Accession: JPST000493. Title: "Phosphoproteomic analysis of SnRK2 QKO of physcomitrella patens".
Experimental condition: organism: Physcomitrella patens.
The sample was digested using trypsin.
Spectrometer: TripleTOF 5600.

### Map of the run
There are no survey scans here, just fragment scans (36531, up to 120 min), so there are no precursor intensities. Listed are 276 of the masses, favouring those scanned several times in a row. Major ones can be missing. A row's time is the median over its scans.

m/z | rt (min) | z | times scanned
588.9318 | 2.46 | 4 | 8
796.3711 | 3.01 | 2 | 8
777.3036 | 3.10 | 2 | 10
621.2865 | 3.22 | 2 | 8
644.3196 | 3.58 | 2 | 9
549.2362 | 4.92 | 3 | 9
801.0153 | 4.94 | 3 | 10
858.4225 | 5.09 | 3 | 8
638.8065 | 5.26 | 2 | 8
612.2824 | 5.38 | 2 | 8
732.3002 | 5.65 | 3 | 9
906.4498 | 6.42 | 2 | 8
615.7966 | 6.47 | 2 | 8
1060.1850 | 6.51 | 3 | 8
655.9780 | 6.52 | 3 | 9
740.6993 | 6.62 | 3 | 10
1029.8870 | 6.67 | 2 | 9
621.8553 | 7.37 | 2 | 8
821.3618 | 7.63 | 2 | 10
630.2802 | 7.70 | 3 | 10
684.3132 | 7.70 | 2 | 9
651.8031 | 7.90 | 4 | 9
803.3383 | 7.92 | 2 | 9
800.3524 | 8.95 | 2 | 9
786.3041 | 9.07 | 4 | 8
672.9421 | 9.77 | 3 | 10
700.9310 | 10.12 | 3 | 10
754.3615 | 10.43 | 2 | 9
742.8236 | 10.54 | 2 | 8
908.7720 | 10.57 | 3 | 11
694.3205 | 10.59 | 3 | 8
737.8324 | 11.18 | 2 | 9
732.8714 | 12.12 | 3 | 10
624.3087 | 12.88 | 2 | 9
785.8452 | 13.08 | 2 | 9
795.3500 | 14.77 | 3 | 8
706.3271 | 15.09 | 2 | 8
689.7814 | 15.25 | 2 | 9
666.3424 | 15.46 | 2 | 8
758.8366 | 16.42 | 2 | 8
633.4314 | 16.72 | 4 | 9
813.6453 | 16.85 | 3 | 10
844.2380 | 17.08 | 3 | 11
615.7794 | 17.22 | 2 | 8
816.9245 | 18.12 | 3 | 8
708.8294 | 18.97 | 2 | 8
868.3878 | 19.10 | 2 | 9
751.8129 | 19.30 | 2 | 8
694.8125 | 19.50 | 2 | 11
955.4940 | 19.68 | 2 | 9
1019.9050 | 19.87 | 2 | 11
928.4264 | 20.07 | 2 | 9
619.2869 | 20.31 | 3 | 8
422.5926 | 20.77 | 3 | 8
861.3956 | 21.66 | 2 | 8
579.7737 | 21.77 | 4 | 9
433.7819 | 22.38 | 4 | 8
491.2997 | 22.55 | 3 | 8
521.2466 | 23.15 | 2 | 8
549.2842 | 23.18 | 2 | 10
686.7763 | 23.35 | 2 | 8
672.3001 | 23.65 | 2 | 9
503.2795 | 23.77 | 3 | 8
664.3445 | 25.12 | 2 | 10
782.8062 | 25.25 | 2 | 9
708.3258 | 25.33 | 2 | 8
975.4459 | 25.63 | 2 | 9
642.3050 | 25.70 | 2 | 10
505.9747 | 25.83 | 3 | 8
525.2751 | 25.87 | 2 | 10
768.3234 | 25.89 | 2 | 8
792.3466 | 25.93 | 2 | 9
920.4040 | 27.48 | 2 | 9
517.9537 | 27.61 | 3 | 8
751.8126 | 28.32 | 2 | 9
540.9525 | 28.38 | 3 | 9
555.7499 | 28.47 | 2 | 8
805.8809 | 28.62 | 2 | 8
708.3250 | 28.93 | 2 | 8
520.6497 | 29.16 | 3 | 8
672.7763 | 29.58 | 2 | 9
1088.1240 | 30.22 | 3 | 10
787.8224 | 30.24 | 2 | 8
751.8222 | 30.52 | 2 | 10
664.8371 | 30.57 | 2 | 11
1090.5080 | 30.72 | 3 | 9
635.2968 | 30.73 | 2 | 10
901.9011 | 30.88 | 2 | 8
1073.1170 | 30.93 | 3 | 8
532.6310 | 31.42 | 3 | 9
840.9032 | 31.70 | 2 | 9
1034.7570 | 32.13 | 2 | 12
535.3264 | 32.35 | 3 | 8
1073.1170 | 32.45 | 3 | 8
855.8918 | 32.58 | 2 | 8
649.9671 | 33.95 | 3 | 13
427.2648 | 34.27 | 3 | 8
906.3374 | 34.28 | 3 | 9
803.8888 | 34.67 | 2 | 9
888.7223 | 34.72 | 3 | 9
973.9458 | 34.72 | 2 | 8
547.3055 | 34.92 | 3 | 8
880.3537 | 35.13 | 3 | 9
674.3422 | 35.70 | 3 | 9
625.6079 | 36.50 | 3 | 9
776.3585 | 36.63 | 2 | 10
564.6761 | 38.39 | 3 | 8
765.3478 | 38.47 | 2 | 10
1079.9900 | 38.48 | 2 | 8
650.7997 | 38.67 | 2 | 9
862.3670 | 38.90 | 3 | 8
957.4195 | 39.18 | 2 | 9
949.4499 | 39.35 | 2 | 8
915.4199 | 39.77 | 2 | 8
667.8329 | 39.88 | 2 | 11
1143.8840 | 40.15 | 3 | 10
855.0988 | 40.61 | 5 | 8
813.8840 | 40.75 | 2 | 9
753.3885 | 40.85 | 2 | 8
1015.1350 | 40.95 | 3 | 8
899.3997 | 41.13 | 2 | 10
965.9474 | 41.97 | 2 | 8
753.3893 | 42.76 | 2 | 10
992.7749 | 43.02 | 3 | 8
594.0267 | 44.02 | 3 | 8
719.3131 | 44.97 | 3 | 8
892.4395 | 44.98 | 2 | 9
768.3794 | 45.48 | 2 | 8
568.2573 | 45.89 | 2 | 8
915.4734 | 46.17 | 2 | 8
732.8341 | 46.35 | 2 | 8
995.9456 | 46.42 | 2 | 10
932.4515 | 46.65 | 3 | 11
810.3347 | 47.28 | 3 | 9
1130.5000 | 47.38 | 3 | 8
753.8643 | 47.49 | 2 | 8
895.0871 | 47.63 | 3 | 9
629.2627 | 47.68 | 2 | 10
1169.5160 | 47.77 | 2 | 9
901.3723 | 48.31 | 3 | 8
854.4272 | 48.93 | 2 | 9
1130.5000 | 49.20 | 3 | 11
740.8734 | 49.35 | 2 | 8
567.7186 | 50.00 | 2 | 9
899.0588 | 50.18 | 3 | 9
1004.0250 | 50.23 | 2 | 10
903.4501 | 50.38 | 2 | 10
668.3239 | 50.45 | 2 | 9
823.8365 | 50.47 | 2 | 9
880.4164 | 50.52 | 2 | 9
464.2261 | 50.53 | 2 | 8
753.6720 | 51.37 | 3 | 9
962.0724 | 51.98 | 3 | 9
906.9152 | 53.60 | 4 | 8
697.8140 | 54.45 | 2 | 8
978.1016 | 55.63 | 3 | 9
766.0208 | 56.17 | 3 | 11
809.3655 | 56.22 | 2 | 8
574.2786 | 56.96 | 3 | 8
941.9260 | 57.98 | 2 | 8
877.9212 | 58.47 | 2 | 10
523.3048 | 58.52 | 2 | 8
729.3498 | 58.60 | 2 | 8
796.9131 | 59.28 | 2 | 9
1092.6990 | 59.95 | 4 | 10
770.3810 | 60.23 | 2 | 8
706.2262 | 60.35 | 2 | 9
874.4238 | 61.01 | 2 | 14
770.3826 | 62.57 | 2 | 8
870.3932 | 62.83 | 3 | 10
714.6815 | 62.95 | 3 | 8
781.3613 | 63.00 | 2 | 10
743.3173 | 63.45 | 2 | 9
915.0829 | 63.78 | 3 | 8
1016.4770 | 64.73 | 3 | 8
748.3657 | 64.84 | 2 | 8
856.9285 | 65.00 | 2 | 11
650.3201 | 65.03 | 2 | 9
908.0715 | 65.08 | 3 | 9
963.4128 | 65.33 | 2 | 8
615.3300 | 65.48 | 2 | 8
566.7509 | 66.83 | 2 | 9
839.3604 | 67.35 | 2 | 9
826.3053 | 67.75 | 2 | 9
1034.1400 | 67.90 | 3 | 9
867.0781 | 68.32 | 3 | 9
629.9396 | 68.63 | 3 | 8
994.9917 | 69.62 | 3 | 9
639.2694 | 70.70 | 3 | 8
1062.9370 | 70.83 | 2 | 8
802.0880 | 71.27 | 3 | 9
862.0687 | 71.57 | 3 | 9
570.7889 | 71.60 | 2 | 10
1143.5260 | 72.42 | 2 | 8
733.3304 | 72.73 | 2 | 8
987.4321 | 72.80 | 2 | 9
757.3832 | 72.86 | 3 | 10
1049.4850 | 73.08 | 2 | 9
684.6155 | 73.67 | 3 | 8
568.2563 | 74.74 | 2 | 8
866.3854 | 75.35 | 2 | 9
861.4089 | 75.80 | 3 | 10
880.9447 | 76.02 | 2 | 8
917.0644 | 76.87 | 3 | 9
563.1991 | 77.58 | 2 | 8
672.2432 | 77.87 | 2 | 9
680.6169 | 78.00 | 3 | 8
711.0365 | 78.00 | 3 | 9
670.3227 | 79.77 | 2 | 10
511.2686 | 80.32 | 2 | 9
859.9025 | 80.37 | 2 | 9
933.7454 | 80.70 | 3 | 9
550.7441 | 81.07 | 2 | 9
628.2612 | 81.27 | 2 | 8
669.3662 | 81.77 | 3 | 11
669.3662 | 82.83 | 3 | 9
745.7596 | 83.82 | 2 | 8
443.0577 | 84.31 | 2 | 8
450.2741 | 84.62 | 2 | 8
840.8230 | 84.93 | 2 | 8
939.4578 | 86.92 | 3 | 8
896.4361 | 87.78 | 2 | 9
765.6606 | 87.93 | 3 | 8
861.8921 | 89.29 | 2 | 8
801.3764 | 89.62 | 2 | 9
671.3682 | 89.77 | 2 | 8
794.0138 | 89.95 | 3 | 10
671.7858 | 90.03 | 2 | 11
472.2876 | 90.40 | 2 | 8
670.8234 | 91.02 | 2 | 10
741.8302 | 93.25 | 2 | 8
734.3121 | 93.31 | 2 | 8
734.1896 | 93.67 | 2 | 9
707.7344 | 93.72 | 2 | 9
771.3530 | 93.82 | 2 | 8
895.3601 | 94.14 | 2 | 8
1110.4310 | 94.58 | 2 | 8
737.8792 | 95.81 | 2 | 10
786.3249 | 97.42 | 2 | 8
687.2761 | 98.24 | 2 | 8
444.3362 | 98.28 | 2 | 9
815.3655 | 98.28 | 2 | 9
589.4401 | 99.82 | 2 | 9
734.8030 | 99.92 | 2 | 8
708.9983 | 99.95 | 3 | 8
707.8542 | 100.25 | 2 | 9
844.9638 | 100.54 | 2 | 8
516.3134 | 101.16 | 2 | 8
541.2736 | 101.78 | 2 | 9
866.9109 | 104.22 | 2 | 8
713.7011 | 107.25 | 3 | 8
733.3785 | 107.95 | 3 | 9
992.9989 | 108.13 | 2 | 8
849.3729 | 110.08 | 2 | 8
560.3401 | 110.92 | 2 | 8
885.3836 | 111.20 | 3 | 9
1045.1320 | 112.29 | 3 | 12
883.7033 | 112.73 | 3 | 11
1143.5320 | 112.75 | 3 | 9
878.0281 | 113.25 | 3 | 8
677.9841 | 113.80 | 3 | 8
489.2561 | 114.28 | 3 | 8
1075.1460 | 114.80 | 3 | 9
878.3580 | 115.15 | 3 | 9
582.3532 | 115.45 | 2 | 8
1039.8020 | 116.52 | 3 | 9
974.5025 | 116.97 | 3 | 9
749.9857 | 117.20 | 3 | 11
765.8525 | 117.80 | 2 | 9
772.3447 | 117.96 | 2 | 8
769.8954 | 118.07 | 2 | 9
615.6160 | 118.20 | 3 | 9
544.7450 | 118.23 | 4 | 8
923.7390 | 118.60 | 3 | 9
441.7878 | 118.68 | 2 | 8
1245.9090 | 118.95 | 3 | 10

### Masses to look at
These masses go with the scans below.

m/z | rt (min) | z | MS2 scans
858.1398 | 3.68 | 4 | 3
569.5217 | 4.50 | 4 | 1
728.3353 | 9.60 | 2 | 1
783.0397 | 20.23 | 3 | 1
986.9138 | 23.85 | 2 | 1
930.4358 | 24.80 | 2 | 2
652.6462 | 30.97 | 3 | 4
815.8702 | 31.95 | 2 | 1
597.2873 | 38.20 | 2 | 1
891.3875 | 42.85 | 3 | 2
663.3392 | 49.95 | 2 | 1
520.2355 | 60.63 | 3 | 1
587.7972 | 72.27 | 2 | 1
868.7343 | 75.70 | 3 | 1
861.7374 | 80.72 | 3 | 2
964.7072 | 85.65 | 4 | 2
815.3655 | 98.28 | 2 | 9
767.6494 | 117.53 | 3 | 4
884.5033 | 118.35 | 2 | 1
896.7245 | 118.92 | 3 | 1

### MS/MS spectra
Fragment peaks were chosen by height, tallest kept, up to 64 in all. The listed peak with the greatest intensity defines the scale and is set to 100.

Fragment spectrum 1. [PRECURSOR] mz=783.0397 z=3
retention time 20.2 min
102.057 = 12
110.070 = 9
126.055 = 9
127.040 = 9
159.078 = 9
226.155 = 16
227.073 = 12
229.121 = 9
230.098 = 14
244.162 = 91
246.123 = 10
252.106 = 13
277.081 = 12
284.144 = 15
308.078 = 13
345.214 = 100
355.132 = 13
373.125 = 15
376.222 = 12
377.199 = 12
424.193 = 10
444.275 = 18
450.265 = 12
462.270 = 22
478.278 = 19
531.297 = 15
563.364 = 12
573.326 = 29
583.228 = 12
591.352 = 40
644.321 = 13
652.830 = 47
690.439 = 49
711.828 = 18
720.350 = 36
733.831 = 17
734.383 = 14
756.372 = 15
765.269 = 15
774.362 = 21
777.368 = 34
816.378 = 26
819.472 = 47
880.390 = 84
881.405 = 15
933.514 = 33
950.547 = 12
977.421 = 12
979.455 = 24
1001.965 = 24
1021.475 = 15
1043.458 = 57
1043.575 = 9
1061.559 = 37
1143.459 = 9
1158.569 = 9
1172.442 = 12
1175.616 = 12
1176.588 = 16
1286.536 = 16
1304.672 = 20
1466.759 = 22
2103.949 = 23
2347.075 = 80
Assignments: 244.162 (y2 +PK), 345.214 (y3 +T), 444.275 (y4 +V), 573.326 (y5 +E), 720.350 (y6 +M(ox)), 880.390 (y7 +C(cam)), 1043.458 (y8 +Y), 1286.536 (y10 +NE), 478.278 (b4), 591.352 (b5 +L), 690.439 (b6 +V), 819.472 (b7 +E), 933.514 (b8 +N), 1061.559 (b9 +Q), 531.297 (b9^2), 1175.616 (b10 +N), 1304.672 (b11 +E), 652.830 (b11^2), 1001.965 (b16^2), 2103.949 (b17 +T), 226.155 (y2-H2O), 979.455 (y8-CH4SO), 1043.575 (b9-H2O), 1158.569 (b10-NH3), 644.321 (b11-NH3^2), 563.364 (a5), 777.368 (prec-NH3^3), 110.070 (imm H)
Peptide call: ILNHLVENQNEYC(cam)M(ox)EVTPK
Certainty: 99%

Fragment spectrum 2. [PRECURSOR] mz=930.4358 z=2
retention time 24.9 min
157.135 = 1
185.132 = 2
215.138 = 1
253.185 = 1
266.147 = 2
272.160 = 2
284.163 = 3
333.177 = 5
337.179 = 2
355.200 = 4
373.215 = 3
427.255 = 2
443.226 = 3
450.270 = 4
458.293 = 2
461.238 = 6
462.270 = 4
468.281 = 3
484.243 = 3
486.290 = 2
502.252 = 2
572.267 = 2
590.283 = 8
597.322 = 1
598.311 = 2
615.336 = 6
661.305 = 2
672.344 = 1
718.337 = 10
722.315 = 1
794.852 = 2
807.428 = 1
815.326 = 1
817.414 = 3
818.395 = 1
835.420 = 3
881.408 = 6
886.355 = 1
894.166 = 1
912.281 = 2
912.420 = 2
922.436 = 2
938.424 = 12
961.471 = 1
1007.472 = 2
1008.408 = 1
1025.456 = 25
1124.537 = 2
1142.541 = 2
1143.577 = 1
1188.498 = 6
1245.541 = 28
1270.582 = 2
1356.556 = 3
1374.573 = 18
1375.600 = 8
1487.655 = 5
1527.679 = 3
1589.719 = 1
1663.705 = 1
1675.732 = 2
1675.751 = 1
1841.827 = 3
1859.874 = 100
Assignments: 333.177 (y3 +GEK), 461.238 (y4 +Q), 590.283 (y5 +E), 661.305 (y6 +A), 718.337 (y7 +G), 881.408 (y8 +Y), 938.424 (y9 +G), 1025.456 (y10 +S), 1188.498 (y11 +Y), 1245.541 (y12 +G), 1374.573 (y13 +E), 1487.655 (y14 +L), 794.852 (y15^2 +T), 1675.751 (y16 +S), 272.160 (b3 +ALS), 373.215 (b4 +T), 486.290 (b5 +L), 615.336 (b6 +E), 672.344 (b7 +G), 835.420 (b8 +Y), 922.436 (b9 +S), 1142.541 (b11 +GY), 1270.582 (b13 +GA), 1527.679 (b15 +EQ), 443.226 (y4-H2O), 572.267 (y5-H2O), 1008.408 (y10-NH3), 1356.556 (y13-H2O), 355.200 (b4-H2O), 468.281 (b5-H2O), 597.322 (b6-H2O), 817.414 (b8-H2O), 961.471 (b10-H2O), 1124.537 (b11-H2O), 157.135 (a2), 807.428 (a8), 1859.874 (prec), 215.138 (internal TL)
Peptide call: ALSTLEGYSGYGAEQGEK
Certainty: 99%

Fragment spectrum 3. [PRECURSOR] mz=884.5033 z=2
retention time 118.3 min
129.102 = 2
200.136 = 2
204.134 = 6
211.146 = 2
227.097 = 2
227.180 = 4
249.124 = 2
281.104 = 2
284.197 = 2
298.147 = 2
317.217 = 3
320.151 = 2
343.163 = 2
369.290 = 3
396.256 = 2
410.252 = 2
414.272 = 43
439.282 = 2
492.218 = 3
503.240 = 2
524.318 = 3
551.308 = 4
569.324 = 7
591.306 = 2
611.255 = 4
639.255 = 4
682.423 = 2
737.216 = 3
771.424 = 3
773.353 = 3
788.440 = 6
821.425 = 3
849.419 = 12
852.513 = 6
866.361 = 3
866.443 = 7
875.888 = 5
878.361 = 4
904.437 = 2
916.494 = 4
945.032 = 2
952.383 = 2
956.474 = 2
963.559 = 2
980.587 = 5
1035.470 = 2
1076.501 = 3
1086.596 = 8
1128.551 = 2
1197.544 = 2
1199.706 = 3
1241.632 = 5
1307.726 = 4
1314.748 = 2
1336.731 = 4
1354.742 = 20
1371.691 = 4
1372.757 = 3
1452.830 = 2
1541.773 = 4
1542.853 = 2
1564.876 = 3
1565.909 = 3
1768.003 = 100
Assignments: 204.134 (y2 +GK), 317.217 (y3 +I), 414.272 (y4 +P), 788.440 (y8), 916.494 (y9 +Q), 1086.596 (y11 +GL), 771.424 (y16^2), 227.180 (b2 +IL), 284.197 (b3 +G), 569.324 (b6 +LGD), 682.423 (b7 +L), 852.513 (b9 +GL), 980.587 (b10 +Q), 1241.632 (b13 +GM(ox)G), 1354.742 (b14 +I), 1564.876 (b16 +PI), 129.102 (y1-H2O), 1307.726 (y14-CH4SO), 963.559 (b10-NH3), 1336.731 (b14-H2O), 1768.003 (prec), 343.163 (internal GLGD)
Peptide call: ILGLGDLGLQGM(ox)GIPIGK
Certainty: 99%

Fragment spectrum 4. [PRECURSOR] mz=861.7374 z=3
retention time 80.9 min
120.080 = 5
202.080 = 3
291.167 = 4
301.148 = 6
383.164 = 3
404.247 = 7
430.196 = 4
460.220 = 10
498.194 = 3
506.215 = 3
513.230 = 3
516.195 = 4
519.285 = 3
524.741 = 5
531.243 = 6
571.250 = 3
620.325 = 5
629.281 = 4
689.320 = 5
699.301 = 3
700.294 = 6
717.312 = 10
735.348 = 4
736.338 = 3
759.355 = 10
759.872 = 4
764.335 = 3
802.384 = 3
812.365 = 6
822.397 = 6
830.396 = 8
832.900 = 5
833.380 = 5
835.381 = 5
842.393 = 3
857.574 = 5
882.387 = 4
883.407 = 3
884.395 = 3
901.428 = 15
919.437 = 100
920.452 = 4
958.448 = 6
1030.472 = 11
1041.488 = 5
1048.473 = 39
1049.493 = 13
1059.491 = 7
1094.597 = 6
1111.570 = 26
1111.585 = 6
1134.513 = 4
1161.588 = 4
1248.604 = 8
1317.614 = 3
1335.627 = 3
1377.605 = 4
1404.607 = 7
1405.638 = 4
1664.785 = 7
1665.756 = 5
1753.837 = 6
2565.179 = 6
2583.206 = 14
Assignments: 291.167 (y3 +GSK), 404.247 (y4 +L), 519.285 (y5 +D), 620.325 (y6 +T), 735.348 (y7 +D), 822.397 (y8 +S), 919.437 (y9 +P), 460.220 (y9^2), 1048.473 (y10 +Q(deam)), 524.741 (y10^2), 1248.604 (y12 +SI), 689.320 (y13^2 +E), 1753.837 (y17), 202.080 (b2 +SN), 301.148 (b3 +V), 430.196 (b4 +E), 531.243 (b5 +T), 717.312 (b7 +GE), 830.396 (b8 +I), 901.428 (b9 +A), 958.448 (b10 +G), 1059.491 (b11 +T), 1335.627 (b13 +FE), 1664.785 (b16 +SIQ(deam)), 1030.472 (y10-H2O), 1665.756 (y16-NH3), 832.900 (y16-H2O^2), 833.380 (y16-NH3^2), 513.230 (b5-H2O), 699.301 (b7-H2O), 812.365 (b8-H2O), 883.407 (b9-H2O), 884.395 (b9-NH3), 1041.488 (b11-H2O), 1317.614 (b13-H2O), 1404.607 (b14-H2O), 1405.638 (b14-NH3), 2583.206 (prec), 516.195 (internal PSDTD), 629.281 (internal PSDTDL), 120.080 (imm F)
Peptide call: SNVETGEIAGTFESIQ(deam)PSDTDLGSK
Certainty: 99%

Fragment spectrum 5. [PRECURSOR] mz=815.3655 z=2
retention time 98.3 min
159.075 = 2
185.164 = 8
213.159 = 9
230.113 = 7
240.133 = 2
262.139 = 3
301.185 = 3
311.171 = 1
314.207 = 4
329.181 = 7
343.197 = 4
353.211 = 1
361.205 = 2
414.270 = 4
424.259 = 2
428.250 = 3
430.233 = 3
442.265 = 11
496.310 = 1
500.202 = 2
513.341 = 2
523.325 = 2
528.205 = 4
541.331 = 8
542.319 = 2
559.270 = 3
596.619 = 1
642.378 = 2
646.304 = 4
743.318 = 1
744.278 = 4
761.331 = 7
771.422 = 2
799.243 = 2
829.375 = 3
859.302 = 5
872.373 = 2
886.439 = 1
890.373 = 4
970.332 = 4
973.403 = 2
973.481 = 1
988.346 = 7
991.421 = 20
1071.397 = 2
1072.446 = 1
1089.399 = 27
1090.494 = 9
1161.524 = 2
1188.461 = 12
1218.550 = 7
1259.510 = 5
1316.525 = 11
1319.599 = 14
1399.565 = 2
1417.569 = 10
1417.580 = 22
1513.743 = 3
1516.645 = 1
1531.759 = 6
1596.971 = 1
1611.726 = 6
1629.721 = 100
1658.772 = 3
Assignments: 262.139 (y2 +DK), 361.205 (y3 +V), 528.205 (y4 +S(ph)), 744.278 (y6 +SE), 859.302 (y7 +D), 988.346 (y8 +E), 1089.399 (y9 +T), 1188.461 (y10 +V), 1259.510 (y11 +A), 1316.525 (y12 +G), 1417.569 (y13 +T), 1516.645 (y14 +V), 213.159 (b2 +IV), 314.207 (b3 +T), 442.265 (b5 +GA), 541.331 (b6 +V), 642.378 (b7 +T), 771.422 (b8 +E), 886.439 (b9 +D), 973.481 (b10 +S), 343.197 (y3-H2O), 430.233 (y4-H3PO4), 559.270 (y5-H3PO4), 646.304 (y6-H3PO4), 761.331 (y7-H3PO4), 890.373 (y8-H3PO4), 970.332 (y8-H2O), 991.421 (y9-H3PO4), 1071.397 (y9-H2O), 1090.494 (y10-H3PO4), 1161.524 (y11-H3PO4), 1218.550 (y12-H3PO4), 1319.599 (y13-H3PO4), 1399.565 (y13-H2O), 424.259 (b5-H2O), 523.325 (b6-H2O), 185.164 (a2), 414.270 (a5), 513.341 (a6), 1629.721 (prec), 159.075 (internal TG), 230.113 (internal TGA), 329.181 (internal VTGA)
Peptide call: IVTGAVTEDSES(ph)VDK
Certainty: 99%

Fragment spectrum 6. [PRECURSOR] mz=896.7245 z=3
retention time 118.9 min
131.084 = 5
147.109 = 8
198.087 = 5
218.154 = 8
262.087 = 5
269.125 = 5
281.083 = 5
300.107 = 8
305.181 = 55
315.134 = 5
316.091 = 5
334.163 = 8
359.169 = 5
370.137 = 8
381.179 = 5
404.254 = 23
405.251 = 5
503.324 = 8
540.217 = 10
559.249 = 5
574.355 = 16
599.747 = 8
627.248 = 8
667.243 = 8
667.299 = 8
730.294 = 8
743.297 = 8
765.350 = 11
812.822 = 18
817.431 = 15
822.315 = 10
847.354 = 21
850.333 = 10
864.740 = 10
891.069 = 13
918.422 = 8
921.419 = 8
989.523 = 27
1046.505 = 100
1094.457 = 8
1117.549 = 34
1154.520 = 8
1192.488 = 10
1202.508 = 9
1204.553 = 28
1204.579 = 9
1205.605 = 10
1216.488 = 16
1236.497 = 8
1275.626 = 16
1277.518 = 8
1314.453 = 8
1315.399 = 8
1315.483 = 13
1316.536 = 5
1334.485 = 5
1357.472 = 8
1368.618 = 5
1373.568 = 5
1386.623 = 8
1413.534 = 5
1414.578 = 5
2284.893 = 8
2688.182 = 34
Assignments: 218.154 (y2 +AK), 305.181 (y3 +S), 404.254 (y4 +V), 503.324 (y5 +V), 574.355 (y6 +A), 817.431 (y8 +NE), 1046.505 (y11 +GGD), 1117.549 (y12 +A), 1204.579 (y13 +S), 1275.626 (y14 +A), 847.354 (b10), 1314.453 (b15), 1413.534 (b16 +V), 2284.893 (b26), 765.350 (y17-NH3^2), 1216.488 (b15-H3PO4), 1386.623 (b17-H3PO4), 262.087 (internal M(ox)GG)
Peptide call: GISGAEM(ox)GGAAGS(ph)GDVASAGGDNEAVVSAK
Certainty: 80%
Could also be: GIS(ph)GAEM(ox)GGAAGSGDVASAGGDNEAVVSAK - 10%

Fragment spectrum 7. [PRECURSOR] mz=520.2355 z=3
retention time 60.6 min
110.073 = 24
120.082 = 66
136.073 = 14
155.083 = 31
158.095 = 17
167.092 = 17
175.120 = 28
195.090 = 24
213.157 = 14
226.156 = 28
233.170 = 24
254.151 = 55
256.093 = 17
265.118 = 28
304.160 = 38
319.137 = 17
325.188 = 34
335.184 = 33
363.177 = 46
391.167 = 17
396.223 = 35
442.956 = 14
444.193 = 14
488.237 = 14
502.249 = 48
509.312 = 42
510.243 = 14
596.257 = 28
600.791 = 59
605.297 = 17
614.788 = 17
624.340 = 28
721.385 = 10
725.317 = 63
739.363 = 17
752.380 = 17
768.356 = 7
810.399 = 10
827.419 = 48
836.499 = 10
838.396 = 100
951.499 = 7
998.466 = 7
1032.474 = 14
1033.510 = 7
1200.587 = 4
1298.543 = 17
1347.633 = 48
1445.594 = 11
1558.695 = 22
Assignments: 175.120 (y1 +R), 304.160 (y2 +E), 596.257 (y4 +YE), 725.317 (y5 +E), 838.396 (y6 +L), 488.237 (y7^2 +H), 1032.474 (y8 +G), 1298.543 (y10 +S(ph)V), 1445.594 (y11 +F), 158.095 (y1-NH3), 1200.587 (y10-H3PO4), 600.791 (y10-H3PO4^2), 1347.633 (y11-H3PO4), 1558.695 (prec), 110.073 (imm H), 120.082 (imm F), 136.073 (imm Y)
Peptide call: LFS(ph)VGHLEYEER
Certainty: 99%

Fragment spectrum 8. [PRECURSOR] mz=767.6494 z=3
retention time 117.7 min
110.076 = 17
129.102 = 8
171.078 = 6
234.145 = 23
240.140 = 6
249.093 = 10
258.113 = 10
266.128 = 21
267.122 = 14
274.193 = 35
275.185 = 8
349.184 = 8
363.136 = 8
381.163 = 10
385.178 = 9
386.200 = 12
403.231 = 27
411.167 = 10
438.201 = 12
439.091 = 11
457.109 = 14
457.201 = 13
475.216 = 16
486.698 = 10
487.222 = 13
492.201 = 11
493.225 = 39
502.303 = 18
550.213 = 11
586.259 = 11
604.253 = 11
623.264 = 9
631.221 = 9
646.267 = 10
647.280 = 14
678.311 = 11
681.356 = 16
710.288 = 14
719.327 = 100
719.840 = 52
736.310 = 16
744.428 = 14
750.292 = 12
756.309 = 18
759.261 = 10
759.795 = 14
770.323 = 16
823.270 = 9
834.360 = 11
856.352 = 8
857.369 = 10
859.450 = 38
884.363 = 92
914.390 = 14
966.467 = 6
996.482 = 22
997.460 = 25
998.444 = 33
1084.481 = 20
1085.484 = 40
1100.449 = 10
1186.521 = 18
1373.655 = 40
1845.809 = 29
Assignments: 234.145 (y2 +SK), 493.225 (y5 +GSD), 385.178 (y7^2 +FE), 884.363 (y8 +D), 997.460 (y9 +L), 1084.481 (y10 +S), 266.128 (b2 +HQ), 129.102 (y1-H2O), 475.216 (y5-H2O), 604.253 (y6-H2O), 857.369 (y17-H3PO4^2), 249.093 (b2-NH3), 646.267 (b6-H3PO4)
Peptide call: HQHSSS(ph)LDGSTSLDFEGSDSK
Certainty: 25%
Could also be: HQHS(ph)SSLDGSTSLDFEGSDSK - 20%; HQHSS(ph)SLDGSTSLDFEGSDSK - 20%; HQHSSSLDGS(ph)TSLDFEGSDSK - 20%; other - 15%

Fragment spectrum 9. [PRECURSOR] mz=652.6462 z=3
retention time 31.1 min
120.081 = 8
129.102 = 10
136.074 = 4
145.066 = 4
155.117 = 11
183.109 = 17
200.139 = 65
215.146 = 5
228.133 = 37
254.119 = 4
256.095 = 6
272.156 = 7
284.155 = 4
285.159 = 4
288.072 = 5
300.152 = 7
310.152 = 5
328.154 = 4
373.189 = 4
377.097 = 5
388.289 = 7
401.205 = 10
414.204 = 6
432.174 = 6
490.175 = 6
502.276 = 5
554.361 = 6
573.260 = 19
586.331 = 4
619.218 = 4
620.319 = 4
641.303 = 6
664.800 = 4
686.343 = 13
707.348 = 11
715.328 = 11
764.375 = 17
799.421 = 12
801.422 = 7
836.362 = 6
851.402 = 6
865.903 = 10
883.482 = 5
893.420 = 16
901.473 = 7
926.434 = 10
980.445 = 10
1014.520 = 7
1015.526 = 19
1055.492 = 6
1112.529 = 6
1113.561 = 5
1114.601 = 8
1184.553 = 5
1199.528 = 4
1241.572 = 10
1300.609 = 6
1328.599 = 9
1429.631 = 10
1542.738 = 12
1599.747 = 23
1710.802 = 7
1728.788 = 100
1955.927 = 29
Assignments: 388.289 (y3 +LKK), 893.420 (y5 +PC(gsh)), 980.445 (y6 +S), 1184.553 (y8 +GF), 1241.572 (y9 +G), 1328.599 (y10 +S), 664.800 (y10^2), 1429.631 (y11 +T), 715.328 (y11^2), 1542.738 (y12 +I), 1728.788 (y14 +GE), 228.133 (b2 +NI), 285.159 (b3 +G), 414.204 (b4 +E), 129.102 (y1-H2O), 1710.802 (y14-H2O), 200.139 (a2), 1955.927 (prec), 401.205 (internal GEIT), 619.218 (internal PC(gsh)L), 120.081 (imm F)
Peptide call: NIGEITSGGFSPC(gsh)LKK
Certainty: 85%
Could also be: other - 15%

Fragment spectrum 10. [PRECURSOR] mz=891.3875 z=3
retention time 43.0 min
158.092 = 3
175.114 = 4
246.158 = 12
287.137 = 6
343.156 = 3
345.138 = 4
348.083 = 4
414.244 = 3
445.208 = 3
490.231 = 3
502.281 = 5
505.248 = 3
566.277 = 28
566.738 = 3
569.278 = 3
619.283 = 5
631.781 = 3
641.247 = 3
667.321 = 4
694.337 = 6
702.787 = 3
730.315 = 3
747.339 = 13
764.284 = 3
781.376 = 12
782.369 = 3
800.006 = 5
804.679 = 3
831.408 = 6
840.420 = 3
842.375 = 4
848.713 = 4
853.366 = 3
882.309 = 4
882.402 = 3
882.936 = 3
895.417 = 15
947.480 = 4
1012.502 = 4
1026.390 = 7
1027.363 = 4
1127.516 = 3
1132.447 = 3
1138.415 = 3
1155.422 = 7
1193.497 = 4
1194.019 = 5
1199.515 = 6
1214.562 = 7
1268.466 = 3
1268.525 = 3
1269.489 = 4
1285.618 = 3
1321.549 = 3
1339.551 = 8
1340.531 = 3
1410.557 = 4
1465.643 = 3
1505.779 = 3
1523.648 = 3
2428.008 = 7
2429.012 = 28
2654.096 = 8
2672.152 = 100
Assignments: 246.158 (y2 +AR), 505.248 (y5 +SGD), 619.283 (y6 +N), 747.339 (y7 +Q), 1155.422 (y8 +C(gsh)), 1268.525 (y9 +I), 1339.551 (y10 +A), 1410.557 (y11 +A), 1523.648 (y12 +L), 1193.497 (y20^2), 287.137 (b3 +NAT), 764.284 (b7), 730.315 (y7-NH3), 1138.415 (y8-NH3), 1321.549 (y10-H2O), 882.402 (y15-NH3^2), 1132.447 (b11-NH3), 158.092 (a2), 2672.152 (prec)
Peptide call: NATNM(ox)TDQVSALAAIC(gsh)QNSGDAR
Certainty: 40%
Could also be: other - 60%

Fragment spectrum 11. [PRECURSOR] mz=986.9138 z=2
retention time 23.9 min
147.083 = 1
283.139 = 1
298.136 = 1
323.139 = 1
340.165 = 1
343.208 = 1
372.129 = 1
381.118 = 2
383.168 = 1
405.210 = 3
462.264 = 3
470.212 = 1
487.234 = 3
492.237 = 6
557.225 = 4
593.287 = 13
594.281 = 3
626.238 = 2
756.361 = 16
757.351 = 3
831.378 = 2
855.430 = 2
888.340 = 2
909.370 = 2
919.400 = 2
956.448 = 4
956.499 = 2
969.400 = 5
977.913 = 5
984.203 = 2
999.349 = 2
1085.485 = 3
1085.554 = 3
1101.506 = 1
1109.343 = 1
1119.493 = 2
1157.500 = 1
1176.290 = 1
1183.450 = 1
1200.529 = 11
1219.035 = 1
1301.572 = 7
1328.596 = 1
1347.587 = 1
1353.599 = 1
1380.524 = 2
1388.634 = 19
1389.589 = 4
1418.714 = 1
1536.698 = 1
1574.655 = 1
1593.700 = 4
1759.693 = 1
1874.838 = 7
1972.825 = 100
Assignments: 405.210 (y3 +ETR), 492.237 (y4 +S), 593.287 (y5 +T), 756.361 (y6 +Y), 855.430 (y7 +V), 1200.529 (y10 +DET), 1301.572 (y11 +T), 1388.634 (y12 +S), 1759.693 (y15 +S(ph)GF), 381.118 (b3 +VNS(ph)), 1380.524 (b12), 831.378 (y15-H3PO4^2), 283.139 (b3-H3PO4), 340.165 (b4-H3PO4), 487.234 (b5-H3PO4), 999.349 (b9-H2O), 1119.493 (b11-H3PO4), 977.913 (prec-H2O^2)
Peptide call: VNS(ph)GFSTDETVYTSETR
Certainty: 99%

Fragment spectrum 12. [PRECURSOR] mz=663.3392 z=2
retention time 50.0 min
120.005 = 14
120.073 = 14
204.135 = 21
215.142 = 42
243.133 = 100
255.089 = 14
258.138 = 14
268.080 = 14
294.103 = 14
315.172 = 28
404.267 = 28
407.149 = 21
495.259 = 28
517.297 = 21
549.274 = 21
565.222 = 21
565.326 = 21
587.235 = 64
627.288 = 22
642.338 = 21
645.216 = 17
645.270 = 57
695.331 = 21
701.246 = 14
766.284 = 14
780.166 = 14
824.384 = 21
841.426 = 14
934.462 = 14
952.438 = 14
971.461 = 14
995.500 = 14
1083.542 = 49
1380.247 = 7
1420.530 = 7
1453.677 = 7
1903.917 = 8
Assignments: 204.135 (y2 +GK), 495.259 (y4 +YQ), 841.426 (y7 +QAF), 1083.542 (y9 +LE), 243.133 (b2 +LE), 315.172 (y3-NH3), 824.384 (y7-NH3), 952.438 (y8-H2O), 215.142 (a2)
Peptide call: LELEQAFYQGK
Certainty: 90%

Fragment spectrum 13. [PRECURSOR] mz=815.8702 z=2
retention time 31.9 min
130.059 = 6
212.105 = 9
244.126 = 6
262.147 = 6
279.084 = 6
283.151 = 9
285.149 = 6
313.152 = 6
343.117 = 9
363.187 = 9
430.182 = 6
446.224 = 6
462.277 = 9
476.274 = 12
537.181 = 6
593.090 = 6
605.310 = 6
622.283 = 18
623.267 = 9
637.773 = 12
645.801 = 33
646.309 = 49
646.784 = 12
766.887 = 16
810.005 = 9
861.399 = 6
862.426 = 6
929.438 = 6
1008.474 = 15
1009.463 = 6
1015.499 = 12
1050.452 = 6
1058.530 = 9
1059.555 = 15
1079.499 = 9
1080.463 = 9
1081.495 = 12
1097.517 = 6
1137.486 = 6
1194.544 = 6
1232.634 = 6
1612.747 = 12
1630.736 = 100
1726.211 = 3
Assignments: 363.187 (y3 +TDK), 476.274 (y4 +I), 605.310 (y5 +E), 1008.474 (y9), 1079.499 (y10 +A), 1194.544 (y11 +D), 623.267 (b6), 244.126 (y2-H2O), 1015.499 (y10-CH4SO), 637.773 (y12-NH3^2), 1630.736 (prec)
Peptide call: (pyro)-QDLPDAM(ox)NAAEITDK
Certainty: 90%

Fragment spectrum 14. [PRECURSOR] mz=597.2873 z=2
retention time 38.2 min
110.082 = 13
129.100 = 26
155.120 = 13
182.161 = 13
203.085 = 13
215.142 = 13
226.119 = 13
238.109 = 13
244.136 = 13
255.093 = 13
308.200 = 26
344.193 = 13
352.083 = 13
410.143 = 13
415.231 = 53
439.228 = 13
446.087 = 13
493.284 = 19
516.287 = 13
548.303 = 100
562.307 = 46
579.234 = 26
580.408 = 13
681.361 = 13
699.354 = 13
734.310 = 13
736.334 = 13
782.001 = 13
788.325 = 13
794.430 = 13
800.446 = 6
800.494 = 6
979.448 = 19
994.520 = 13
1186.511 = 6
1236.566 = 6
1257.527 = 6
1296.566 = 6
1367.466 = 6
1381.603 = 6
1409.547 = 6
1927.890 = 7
Assignments: 415.231 (y4), 562.307 (y5 +F), 699.354 (y6 +H), 979.448 (y8 +S(ph)I), 215.142 (b2 +TI), 681.361 (b6-H3PO4), 548.303 (prec-H3PO4^2)
Peptide call: TIS(ph)IHFPNGK
Certainty: 90%

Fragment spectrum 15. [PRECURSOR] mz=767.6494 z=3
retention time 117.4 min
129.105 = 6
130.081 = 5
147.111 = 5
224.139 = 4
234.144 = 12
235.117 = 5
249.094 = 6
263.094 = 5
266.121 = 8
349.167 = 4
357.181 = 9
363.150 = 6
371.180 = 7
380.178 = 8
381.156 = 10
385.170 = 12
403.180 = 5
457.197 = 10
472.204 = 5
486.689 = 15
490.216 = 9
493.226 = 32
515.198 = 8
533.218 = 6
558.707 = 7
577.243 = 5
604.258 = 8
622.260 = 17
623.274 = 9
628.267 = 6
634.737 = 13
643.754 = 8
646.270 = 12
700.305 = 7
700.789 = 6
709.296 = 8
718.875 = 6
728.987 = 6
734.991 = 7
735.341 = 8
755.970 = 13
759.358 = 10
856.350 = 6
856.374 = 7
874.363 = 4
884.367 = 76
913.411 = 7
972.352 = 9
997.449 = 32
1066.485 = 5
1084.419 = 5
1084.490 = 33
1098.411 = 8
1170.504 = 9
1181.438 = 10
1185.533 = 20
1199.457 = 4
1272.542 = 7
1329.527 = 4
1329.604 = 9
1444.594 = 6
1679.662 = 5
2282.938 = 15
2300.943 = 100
Assignments: 147.111 (y1 +K), 234.144 (y2 +S), 349.167 (y3 +D), 493.226 (y5 +GS), 622.260 (y6 +E), 385.170 (y7^2 +F), 884.367 (y8 +D), 997.449 (y9 +L), 1084.490 (y10 +S), 1185.533 (y11 +T), 1272.542 (y12 +S), 1329.604 (y13 +G), 1444.594 (y14 +D), 266.121 (b2 +HQ), 403.180 (b3 +H), 490.216 (b4 +S), 577.243 (b5 +S), 972.352 (b8 +S(ph)LD), 486.689 (b8^2), 515.198 (b9^2 +G), 558.707 (b10^2 +S), 709.296 (b13^2 +TSL), 1679.662 (b15 +DF), 604.258 (y6-H2O), 1066.485 (y10-H2O), 628.267 (y12-NH3^2), 249.094 (b2-NH3), 472.204 (b4-H2O), 646.270 (b6-H3PO4), 759.358 (b7-H3PO4), 380.178 (b7-H3PO4^2), 1098.411 (b10-H2O), 1199.457 (b11-H2O), 643.754 (b12-H2O^2), 700.789 (b13-NH3^2), 734.991 (prec-H3PO4^3)
Peptide call: HQHSSS(ph)LDGSTSLDFEGSDSK
Certainty: 85%
Could also be: HQHSS(ph)SLDGSTSLDFEGSDSK - 15%

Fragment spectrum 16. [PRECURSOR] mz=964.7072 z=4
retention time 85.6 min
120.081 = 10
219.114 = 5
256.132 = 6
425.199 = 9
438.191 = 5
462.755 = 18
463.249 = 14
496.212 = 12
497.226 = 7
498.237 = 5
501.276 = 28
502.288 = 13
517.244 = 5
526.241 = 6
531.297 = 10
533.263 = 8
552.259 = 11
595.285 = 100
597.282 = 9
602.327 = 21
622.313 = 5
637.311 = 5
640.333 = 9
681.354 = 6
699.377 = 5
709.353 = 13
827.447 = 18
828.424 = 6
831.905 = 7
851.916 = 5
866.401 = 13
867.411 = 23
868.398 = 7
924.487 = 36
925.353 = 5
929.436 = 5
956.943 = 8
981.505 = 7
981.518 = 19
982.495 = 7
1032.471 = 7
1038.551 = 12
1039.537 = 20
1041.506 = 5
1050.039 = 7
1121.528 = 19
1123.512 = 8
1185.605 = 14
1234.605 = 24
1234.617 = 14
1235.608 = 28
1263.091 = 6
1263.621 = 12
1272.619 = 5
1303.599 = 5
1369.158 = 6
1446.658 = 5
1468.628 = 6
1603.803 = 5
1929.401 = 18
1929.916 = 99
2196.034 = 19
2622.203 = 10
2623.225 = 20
Assignments: 501.276 (y4), 602.327 (y5 +T), 827.447 (y7 +PQ), 924.487 (y8 +P), 462.755 (y8^2), 981.505 (y9 +G), 1038.551 (y10 +G), 1185.605 (y11 +F), 1272.619 (y12 +S), 1263.091 (y24^2), 2622.203 (y25 +P), 496.212 (b5), 595.285 (b6 +V), 866.401 (b9 +PSS), 1121.528 (b12 +PSA), 1234.605 (b13 +L), 1446.658 (b15 +PD), 851.916 (y16-NH3^2), 1929.916 (y19-NH3), 1032.471 (b11-H2O), 552.259 (b12-H2O^2), 256.132 (internal PSA), 120.081 (imm F), 1235.608 (b13 iso1), 2623.225 (y25 iso1)
Peptide call: HSAEAVPSSPSALPDQS(ph)PALGGVNSFSFGGPPQTPQTR
Certainty: 80%
Could also be: HSAEAVPSSPSALPDQSPALGGVNS(ph)FSFGGPPQTPQTR - 10%

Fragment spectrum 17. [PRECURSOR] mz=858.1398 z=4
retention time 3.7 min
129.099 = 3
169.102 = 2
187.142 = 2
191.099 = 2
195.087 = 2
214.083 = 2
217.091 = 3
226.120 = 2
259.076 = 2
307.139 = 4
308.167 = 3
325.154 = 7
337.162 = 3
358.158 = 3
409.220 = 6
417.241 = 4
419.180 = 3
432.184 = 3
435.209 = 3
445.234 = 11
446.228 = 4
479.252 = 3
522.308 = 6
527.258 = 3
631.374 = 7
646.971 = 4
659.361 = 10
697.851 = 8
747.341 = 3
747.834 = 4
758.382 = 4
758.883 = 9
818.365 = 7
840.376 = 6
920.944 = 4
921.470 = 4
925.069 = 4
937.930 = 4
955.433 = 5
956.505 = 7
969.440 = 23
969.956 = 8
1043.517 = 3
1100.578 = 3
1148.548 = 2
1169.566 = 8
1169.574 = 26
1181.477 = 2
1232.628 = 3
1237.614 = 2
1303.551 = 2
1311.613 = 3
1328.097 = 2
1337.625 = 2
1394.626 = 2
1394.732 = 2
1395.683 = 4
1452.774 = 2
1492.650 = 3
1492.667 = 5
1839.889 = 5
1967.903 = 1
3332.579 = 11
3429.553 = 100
Assignments: 1148.548 (y10), 758.382 (y13^2 +PNR), 969.440 (y17^2), 409.220 (b4), 522.308 (b5 +L), 659.361 (b6 +H), 956.505 (b9 +PAE), 1043.517 (b10 +S), 1492.650 (b14), 840.376 (y14-NH3^2), 1839.889 (y17-H3PO4), 1169.566 (b12-H3PO4), 697.851 (b14-H3PO4^2), 187.142 (a2)
Peptide call: TLHGLHPAESGS(ph)PQPGST(ph)PNRELNVM(ox)AEQAK
Certainty: 60%
Could also be: TLHGLHPAESGS(ph)PQPGS(ph)TPNRELNVM(ox)AEQAK - 25%; other - 15%

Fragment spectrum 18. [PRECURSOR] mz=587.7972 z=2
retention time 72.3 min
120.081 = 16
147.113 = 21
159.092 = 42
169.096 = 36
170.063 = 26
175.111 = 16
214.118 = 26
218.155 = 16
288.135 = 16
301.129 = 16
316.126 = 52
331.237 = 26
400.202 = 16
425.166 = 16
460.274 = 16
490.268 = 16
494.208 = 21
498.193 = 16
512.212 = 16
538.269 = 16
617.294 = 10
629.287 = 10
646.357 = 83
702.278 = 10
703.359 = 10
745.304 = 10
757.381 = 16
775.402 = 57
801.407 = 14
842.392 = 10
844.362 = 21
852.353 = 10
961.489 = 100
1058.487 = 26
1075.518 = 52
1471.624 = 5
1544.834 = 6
Assignments: 147.113 (y1 +K), 331.237 (y3 +LA), 460.274 (y4 +E), 646.357 (y5 +W), 775.402 (y6 +E), 961.489 (y7 +W), 1075.518 (y8 +N), 538.269 (y8^2), 214.118 (b2 +VN), 400.202 (b3 +W), 844.362 (b6 +EWE), 757.381 (y6-H2O), 1058.487 (y8-NH3), 512.212 (b4-NH3), 301.129 (internal NW), 159.092 (imm W)
Peptide call: VNWEWELAK
Certainty: 99%

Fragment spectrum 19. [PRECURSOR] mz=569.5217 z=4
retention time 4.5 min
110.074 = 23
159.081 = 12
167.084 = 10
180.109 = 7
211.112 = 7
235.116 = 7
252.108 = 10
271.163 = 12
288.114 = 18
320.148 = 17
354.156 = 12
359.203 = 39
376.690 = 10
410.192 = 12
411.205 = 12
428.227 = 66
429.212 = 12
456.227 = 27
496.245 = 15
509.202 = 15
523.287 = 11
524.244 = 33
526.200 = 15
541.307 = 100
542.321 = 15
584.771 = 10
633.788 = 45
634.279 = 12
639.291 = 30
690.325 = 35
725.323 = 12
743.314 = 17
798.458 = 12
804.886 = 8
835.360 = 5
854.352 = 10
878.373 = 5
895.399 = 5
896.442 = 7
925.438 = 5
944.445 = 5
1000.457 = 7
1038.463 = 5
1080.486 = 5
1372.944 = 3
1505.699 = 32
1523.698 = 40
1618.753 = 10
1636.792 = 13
Assignments: 359.203 (y3 +PSR), 180.109 (y3^2), 526.200 (y4 +S(ph)), 639.291 (y5 +L), 320.148 (y5^2), 376.690 (y6^2 +I), 288.114 (b3 +TGE), 524.244 (b5 +VH), 895.399 (b8 +PHH), 633.788 (b12^2), 690.325 (b13^2 +L), 1523.698 (b15 +SG), 1636.792 (b16 +I), 428.227 (y4-H3PO4), 541.307 (y5-H3PO4), 271.163 (y5-H3PO4^2), 798.458 (y8-H3PO4), 496.245 (y9-H2O^2), 725.323 (b14-NH3^2), 1505.699 (b15-H2O), 1618.753 (b16-H2O), 252.108 (internal HN), 110.074 (imm H)
Peptide call: TGEVHPHHNGEALSGILS(ph)PSR
Certainty: 90%

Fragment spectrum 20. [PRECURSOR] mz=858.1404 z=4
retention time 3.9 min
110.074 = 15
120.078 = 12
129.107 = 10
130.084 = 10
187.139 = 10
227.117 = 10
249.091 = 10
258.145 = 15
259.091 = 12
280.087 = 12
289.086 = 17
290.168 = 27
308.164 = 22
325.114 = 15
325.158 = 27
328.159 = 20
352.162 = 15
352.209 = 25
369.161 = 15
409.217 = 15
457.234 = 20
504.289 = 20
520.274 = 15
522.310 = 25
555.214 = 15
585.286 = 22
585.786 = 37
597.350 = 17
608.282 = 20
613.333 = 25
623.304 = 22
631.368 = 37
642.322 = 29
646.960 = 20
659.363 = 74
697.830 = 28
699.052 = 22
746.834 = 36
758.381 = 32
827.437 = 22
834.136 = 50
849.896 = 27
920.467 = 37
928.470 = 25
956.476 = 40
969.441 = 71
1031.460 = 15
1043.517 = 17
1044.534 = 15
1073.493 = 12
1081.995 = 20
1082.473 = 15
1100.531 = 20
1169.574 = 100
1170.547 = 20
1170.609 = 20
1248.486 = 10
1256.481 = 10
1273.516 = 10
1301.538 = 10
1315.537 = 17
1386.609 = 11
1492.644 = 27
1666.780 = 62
Assignments: 758.381 (y13^2), 969.441 (y17^2), 1081.995 (y19^2 +PQ), 409.217 (b4), 522.310 (b5 +L), 659.363 (b6 +H), 827.437 (b8 +PA), 1043.517 (b10 +ES), 1100.531 (b11 +G), 1492.644 (b14 +S(ph)PQ), 746.834 (b14^2), 130.084 (y1-NH3), 457.234 (y4-H2O), 920.467 (y17-H3PO4^2), 1073.493 (y19-NH3^2), 504.289 (b5-H2O), 1169.574 (b12-H3PO4), 585.286 (b12-H3PO4^2), 631.368 (a6), 110.074 (imm H)
Peptide call: TLHGLHPAESGS(ph)PQPGST(ph)PNRELNVM(ox)AEQAK
Certainty: 60%
Could also be: TLHGLHPAESGS(ph)PQPGS(ph)TPNRELNVM(ox)AEQAK - 25%; other - 15%

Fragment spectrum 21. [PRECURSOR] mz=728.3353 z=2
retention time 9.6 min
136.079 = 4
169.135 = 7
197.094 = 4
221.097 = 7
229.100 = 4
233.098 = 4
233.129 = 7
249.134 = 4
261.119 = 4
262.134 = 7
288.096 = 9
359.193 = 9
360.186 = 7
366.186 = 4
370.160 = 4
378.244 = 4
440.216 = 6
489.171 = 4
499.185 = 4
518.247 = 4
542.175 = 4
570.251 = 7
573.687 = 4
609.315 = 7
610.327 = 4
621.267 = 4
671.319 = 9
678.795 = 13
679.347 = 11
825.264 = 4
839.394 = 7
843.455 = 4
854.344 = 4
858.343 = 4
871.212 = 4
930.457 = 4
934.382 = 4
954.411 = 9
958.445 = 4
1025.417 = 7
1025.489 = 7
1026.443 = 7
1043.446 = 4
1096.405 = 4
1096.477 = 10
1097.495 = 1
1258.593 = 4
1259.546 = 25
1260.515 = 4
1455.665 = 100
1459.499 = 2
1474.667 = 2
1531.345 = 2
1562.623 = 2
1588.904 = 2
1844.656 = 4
Assignments: 609.315 (y5), 839.394 (y7 +DD), 954.411 (y8 +D), 1096.477 (y10 +AA), 1259.546 (y11 +Y), 678.795 (y12^2 +P), 360.186 (b3 +VPY), 621.267 (y11-H2O^2), 169.135 (a2), 1455.665 (prec)
Peptide call: VPYAADDDTFVDK
Certainty: 99%

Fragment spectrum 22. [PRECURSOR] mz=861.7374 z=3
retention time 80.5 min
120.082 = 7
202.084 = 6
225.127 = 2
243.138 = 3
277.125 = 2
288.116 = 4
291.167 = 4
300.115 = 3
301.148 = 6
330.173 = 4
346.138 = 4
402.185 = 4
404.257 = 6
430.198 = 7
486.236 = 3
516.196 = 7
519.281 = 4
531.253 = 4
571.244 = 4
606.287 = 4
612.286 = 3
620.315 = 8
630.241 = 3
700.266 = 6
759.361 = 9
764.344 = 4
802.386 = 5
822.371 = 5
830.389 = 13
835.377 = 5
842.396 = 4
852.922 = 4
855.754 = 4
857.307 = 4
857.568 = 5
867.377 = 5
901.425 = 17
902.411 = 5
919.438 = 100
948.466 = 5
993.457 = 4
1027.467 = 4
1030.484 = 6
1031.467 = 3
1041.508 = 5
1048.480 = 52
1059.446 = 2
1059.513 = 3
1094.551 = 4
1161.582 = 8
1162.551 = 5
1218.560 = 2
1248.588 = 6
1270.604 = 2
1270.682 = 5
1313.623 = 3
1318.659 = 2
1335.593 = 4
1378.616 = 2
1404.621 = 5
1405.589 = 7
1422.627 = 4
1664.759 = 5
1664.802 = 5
Same precursor as scan 4 and at about the same time. Recurring here: scan 4's b16, y3, y4, y5, y6, y9, y10 and y12.
Assignments: 291.167 (y3 +GSK), 404.257 (y4 +L), 519.281 (y5 +D), 620.315 (y6 +T), 822.371 (y8 +SD), 919.438 (y9 +P), 1048.480 (y10 +Q(deam)), 1161.582 (y11 +I), 1248.588 (y12 +S), 202.084 (b2 +SN), 301.148 (b3 +V), 430.198 (b4 +E), 830.389 (b8), 901.425 (b9 +A), 1059.513 (b11 +GT), 1335.593 (b13 +FE), 1422.627 (b14 +S), 1664.759 (b16 +IQ(deam)), 902.411 (y9-NH3), 1030.484 (y10-H2O), 1031.467 (y10-NH3), 571.244 (b6-NH3), 700.266 (b7-NH3), 1404.621 (b14-H2O), 1405.589 (b14-NH3), 516.196 (internal PSDTD), 120.082 (imm F)
Peptide call: SNVETGEIAGTFESIQ(deam)PSDTDLGSK
Certainty: 99%

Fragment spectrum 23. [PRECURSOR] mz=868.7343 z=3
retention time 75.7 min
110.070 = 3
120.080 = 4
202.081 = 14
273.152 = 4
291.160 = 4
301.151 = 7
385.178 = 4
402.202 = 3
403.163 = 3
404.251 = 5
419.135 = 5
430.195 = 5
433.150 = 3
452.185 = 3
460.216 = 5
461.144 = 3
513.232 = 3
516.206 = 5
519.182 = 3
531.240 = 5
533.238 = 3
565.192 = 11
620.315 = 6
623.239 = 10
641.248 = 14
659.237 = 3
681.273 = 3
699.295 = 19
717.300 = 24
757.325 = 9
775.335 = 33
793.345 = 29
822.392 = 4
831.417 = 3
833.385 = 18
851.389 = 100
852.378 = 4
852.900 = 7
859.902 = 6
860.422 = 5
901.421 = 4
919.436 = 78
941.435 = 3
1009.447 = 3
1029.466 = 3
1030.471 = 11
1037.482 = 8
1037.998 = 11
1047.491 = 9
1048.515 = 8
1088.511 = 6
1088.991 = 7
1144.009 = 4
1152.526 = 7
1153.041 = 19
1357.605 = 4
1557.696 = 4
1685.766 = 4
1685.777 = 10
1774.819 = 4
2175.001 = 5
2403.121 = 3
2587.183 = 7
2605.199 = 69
Against scan 4, this peptide measures about 20.99 Da heavier. Recurring here: that scan's b7, b9, y3, y4, y6, y8, y9 and y9^2. Shifted by that mass: scan 4's b16 to 1685.766, y17 to 1774.819.
Assignments: 291.160 (y3 +GSK), 404.251 (y4 +L), 620.315 (y6 +TD), 822.392 (y8 +SD), 919.436 (y9 +P), 460.216 (y9^2), 1047.491 (y10 +Q), 852.378 (y16^2), 1774.819 (y17 +A), 1037.482 (y20^2 +GEI), 2175.001 (y21 +T), 1152.526 (y22^2 +E), 2403.121 (y23 +V), 202.081 (b2 +SN), 301.151 (b3 +V), 430.195 (b4 +E), 531.240 (b5 +T), 717.300 (b7 +GE), 901.421 (b9 +IA), 1357.605 (b13), 1557.696 (b15 +SI), 1685.766 (b16 +Q), 1029.466 (y10-H2O), 1030.471 (y10-NH3), 1144.009 (y22-NH3^2), 513.232 (b5-H2O), 699.295 (b7-H2O), 941.435 (b10-NH3), 273.152 (a3), 120.080 (imm F)
Peptide call: SNVETGEIAGTFESIQPSDTDLGSK, carrying a sodium ion in place of a proton (+21.982 Da) at an undetermined site
Certainty: 90%

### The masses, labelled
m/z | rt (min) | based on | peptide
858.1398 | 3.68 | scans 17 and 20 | TLHGLHPAESGS(ph)PQPGST(ph)PNRELNVM(ox)AEQAK (site uncertain)
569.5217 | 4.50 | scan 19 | TGEVHPHHNGEALSGILS(ph)PSR
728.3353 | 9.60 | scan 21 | VPYAADDDTFVDK
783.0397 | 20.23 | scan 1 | ILNHLVENQNEYC(cam)M(ox)EVTPK
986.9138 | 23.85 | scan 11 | VNS(ph)GFSTDETVYTSETR
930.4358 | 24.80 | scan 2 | ALSTLEGYSGYGAEQGEK
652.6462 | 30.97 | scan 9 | NIGEITSGGFSPC(gsh)LKK
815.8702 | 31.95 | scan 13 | (pyro)-QDLPDAM(ox)NAAEITDK
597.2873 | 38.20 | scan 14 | TIS(ph)IHFPNGK
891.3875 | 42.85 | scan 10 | NATNM(ox)TDQVSALAAIC(gsh)QNSGDAR (only a guess)
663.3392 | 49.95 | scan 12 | LELEQAFYQGK
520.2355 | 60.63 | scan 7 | LFS(ph)VGHLEYEER
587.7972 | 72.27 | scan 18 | VNWEWELAK
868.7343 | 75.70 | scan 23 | SNVETGEIAGTFESIQPSDTDLGSK + a sodium ion in place of a proton (+21.982 Da) (site open)
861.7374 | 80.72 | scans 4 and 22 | SNVETGEIAGTFESIQ(deam)PSDTDLGSK
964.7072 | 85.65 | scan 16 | HSAEAVPSSPSALPDQS(ph)PALGGVNSFSFGGPPQTPQTR (site uncertain)
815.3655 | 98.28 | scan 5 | IVTGAVTEDSES(ph)VDK
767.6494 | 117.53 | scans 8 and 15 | HQHSSS(ph)LDGSTSLDFEGSDSK (site uncertain)
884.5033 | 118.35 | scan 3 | ILGLGDLGLQGM(ox)GIPIGK
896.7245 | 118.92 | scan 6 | GISGAEM(ox)GGAAGS(ph)GDVASAGGDNEAVVSAK (site uncertain)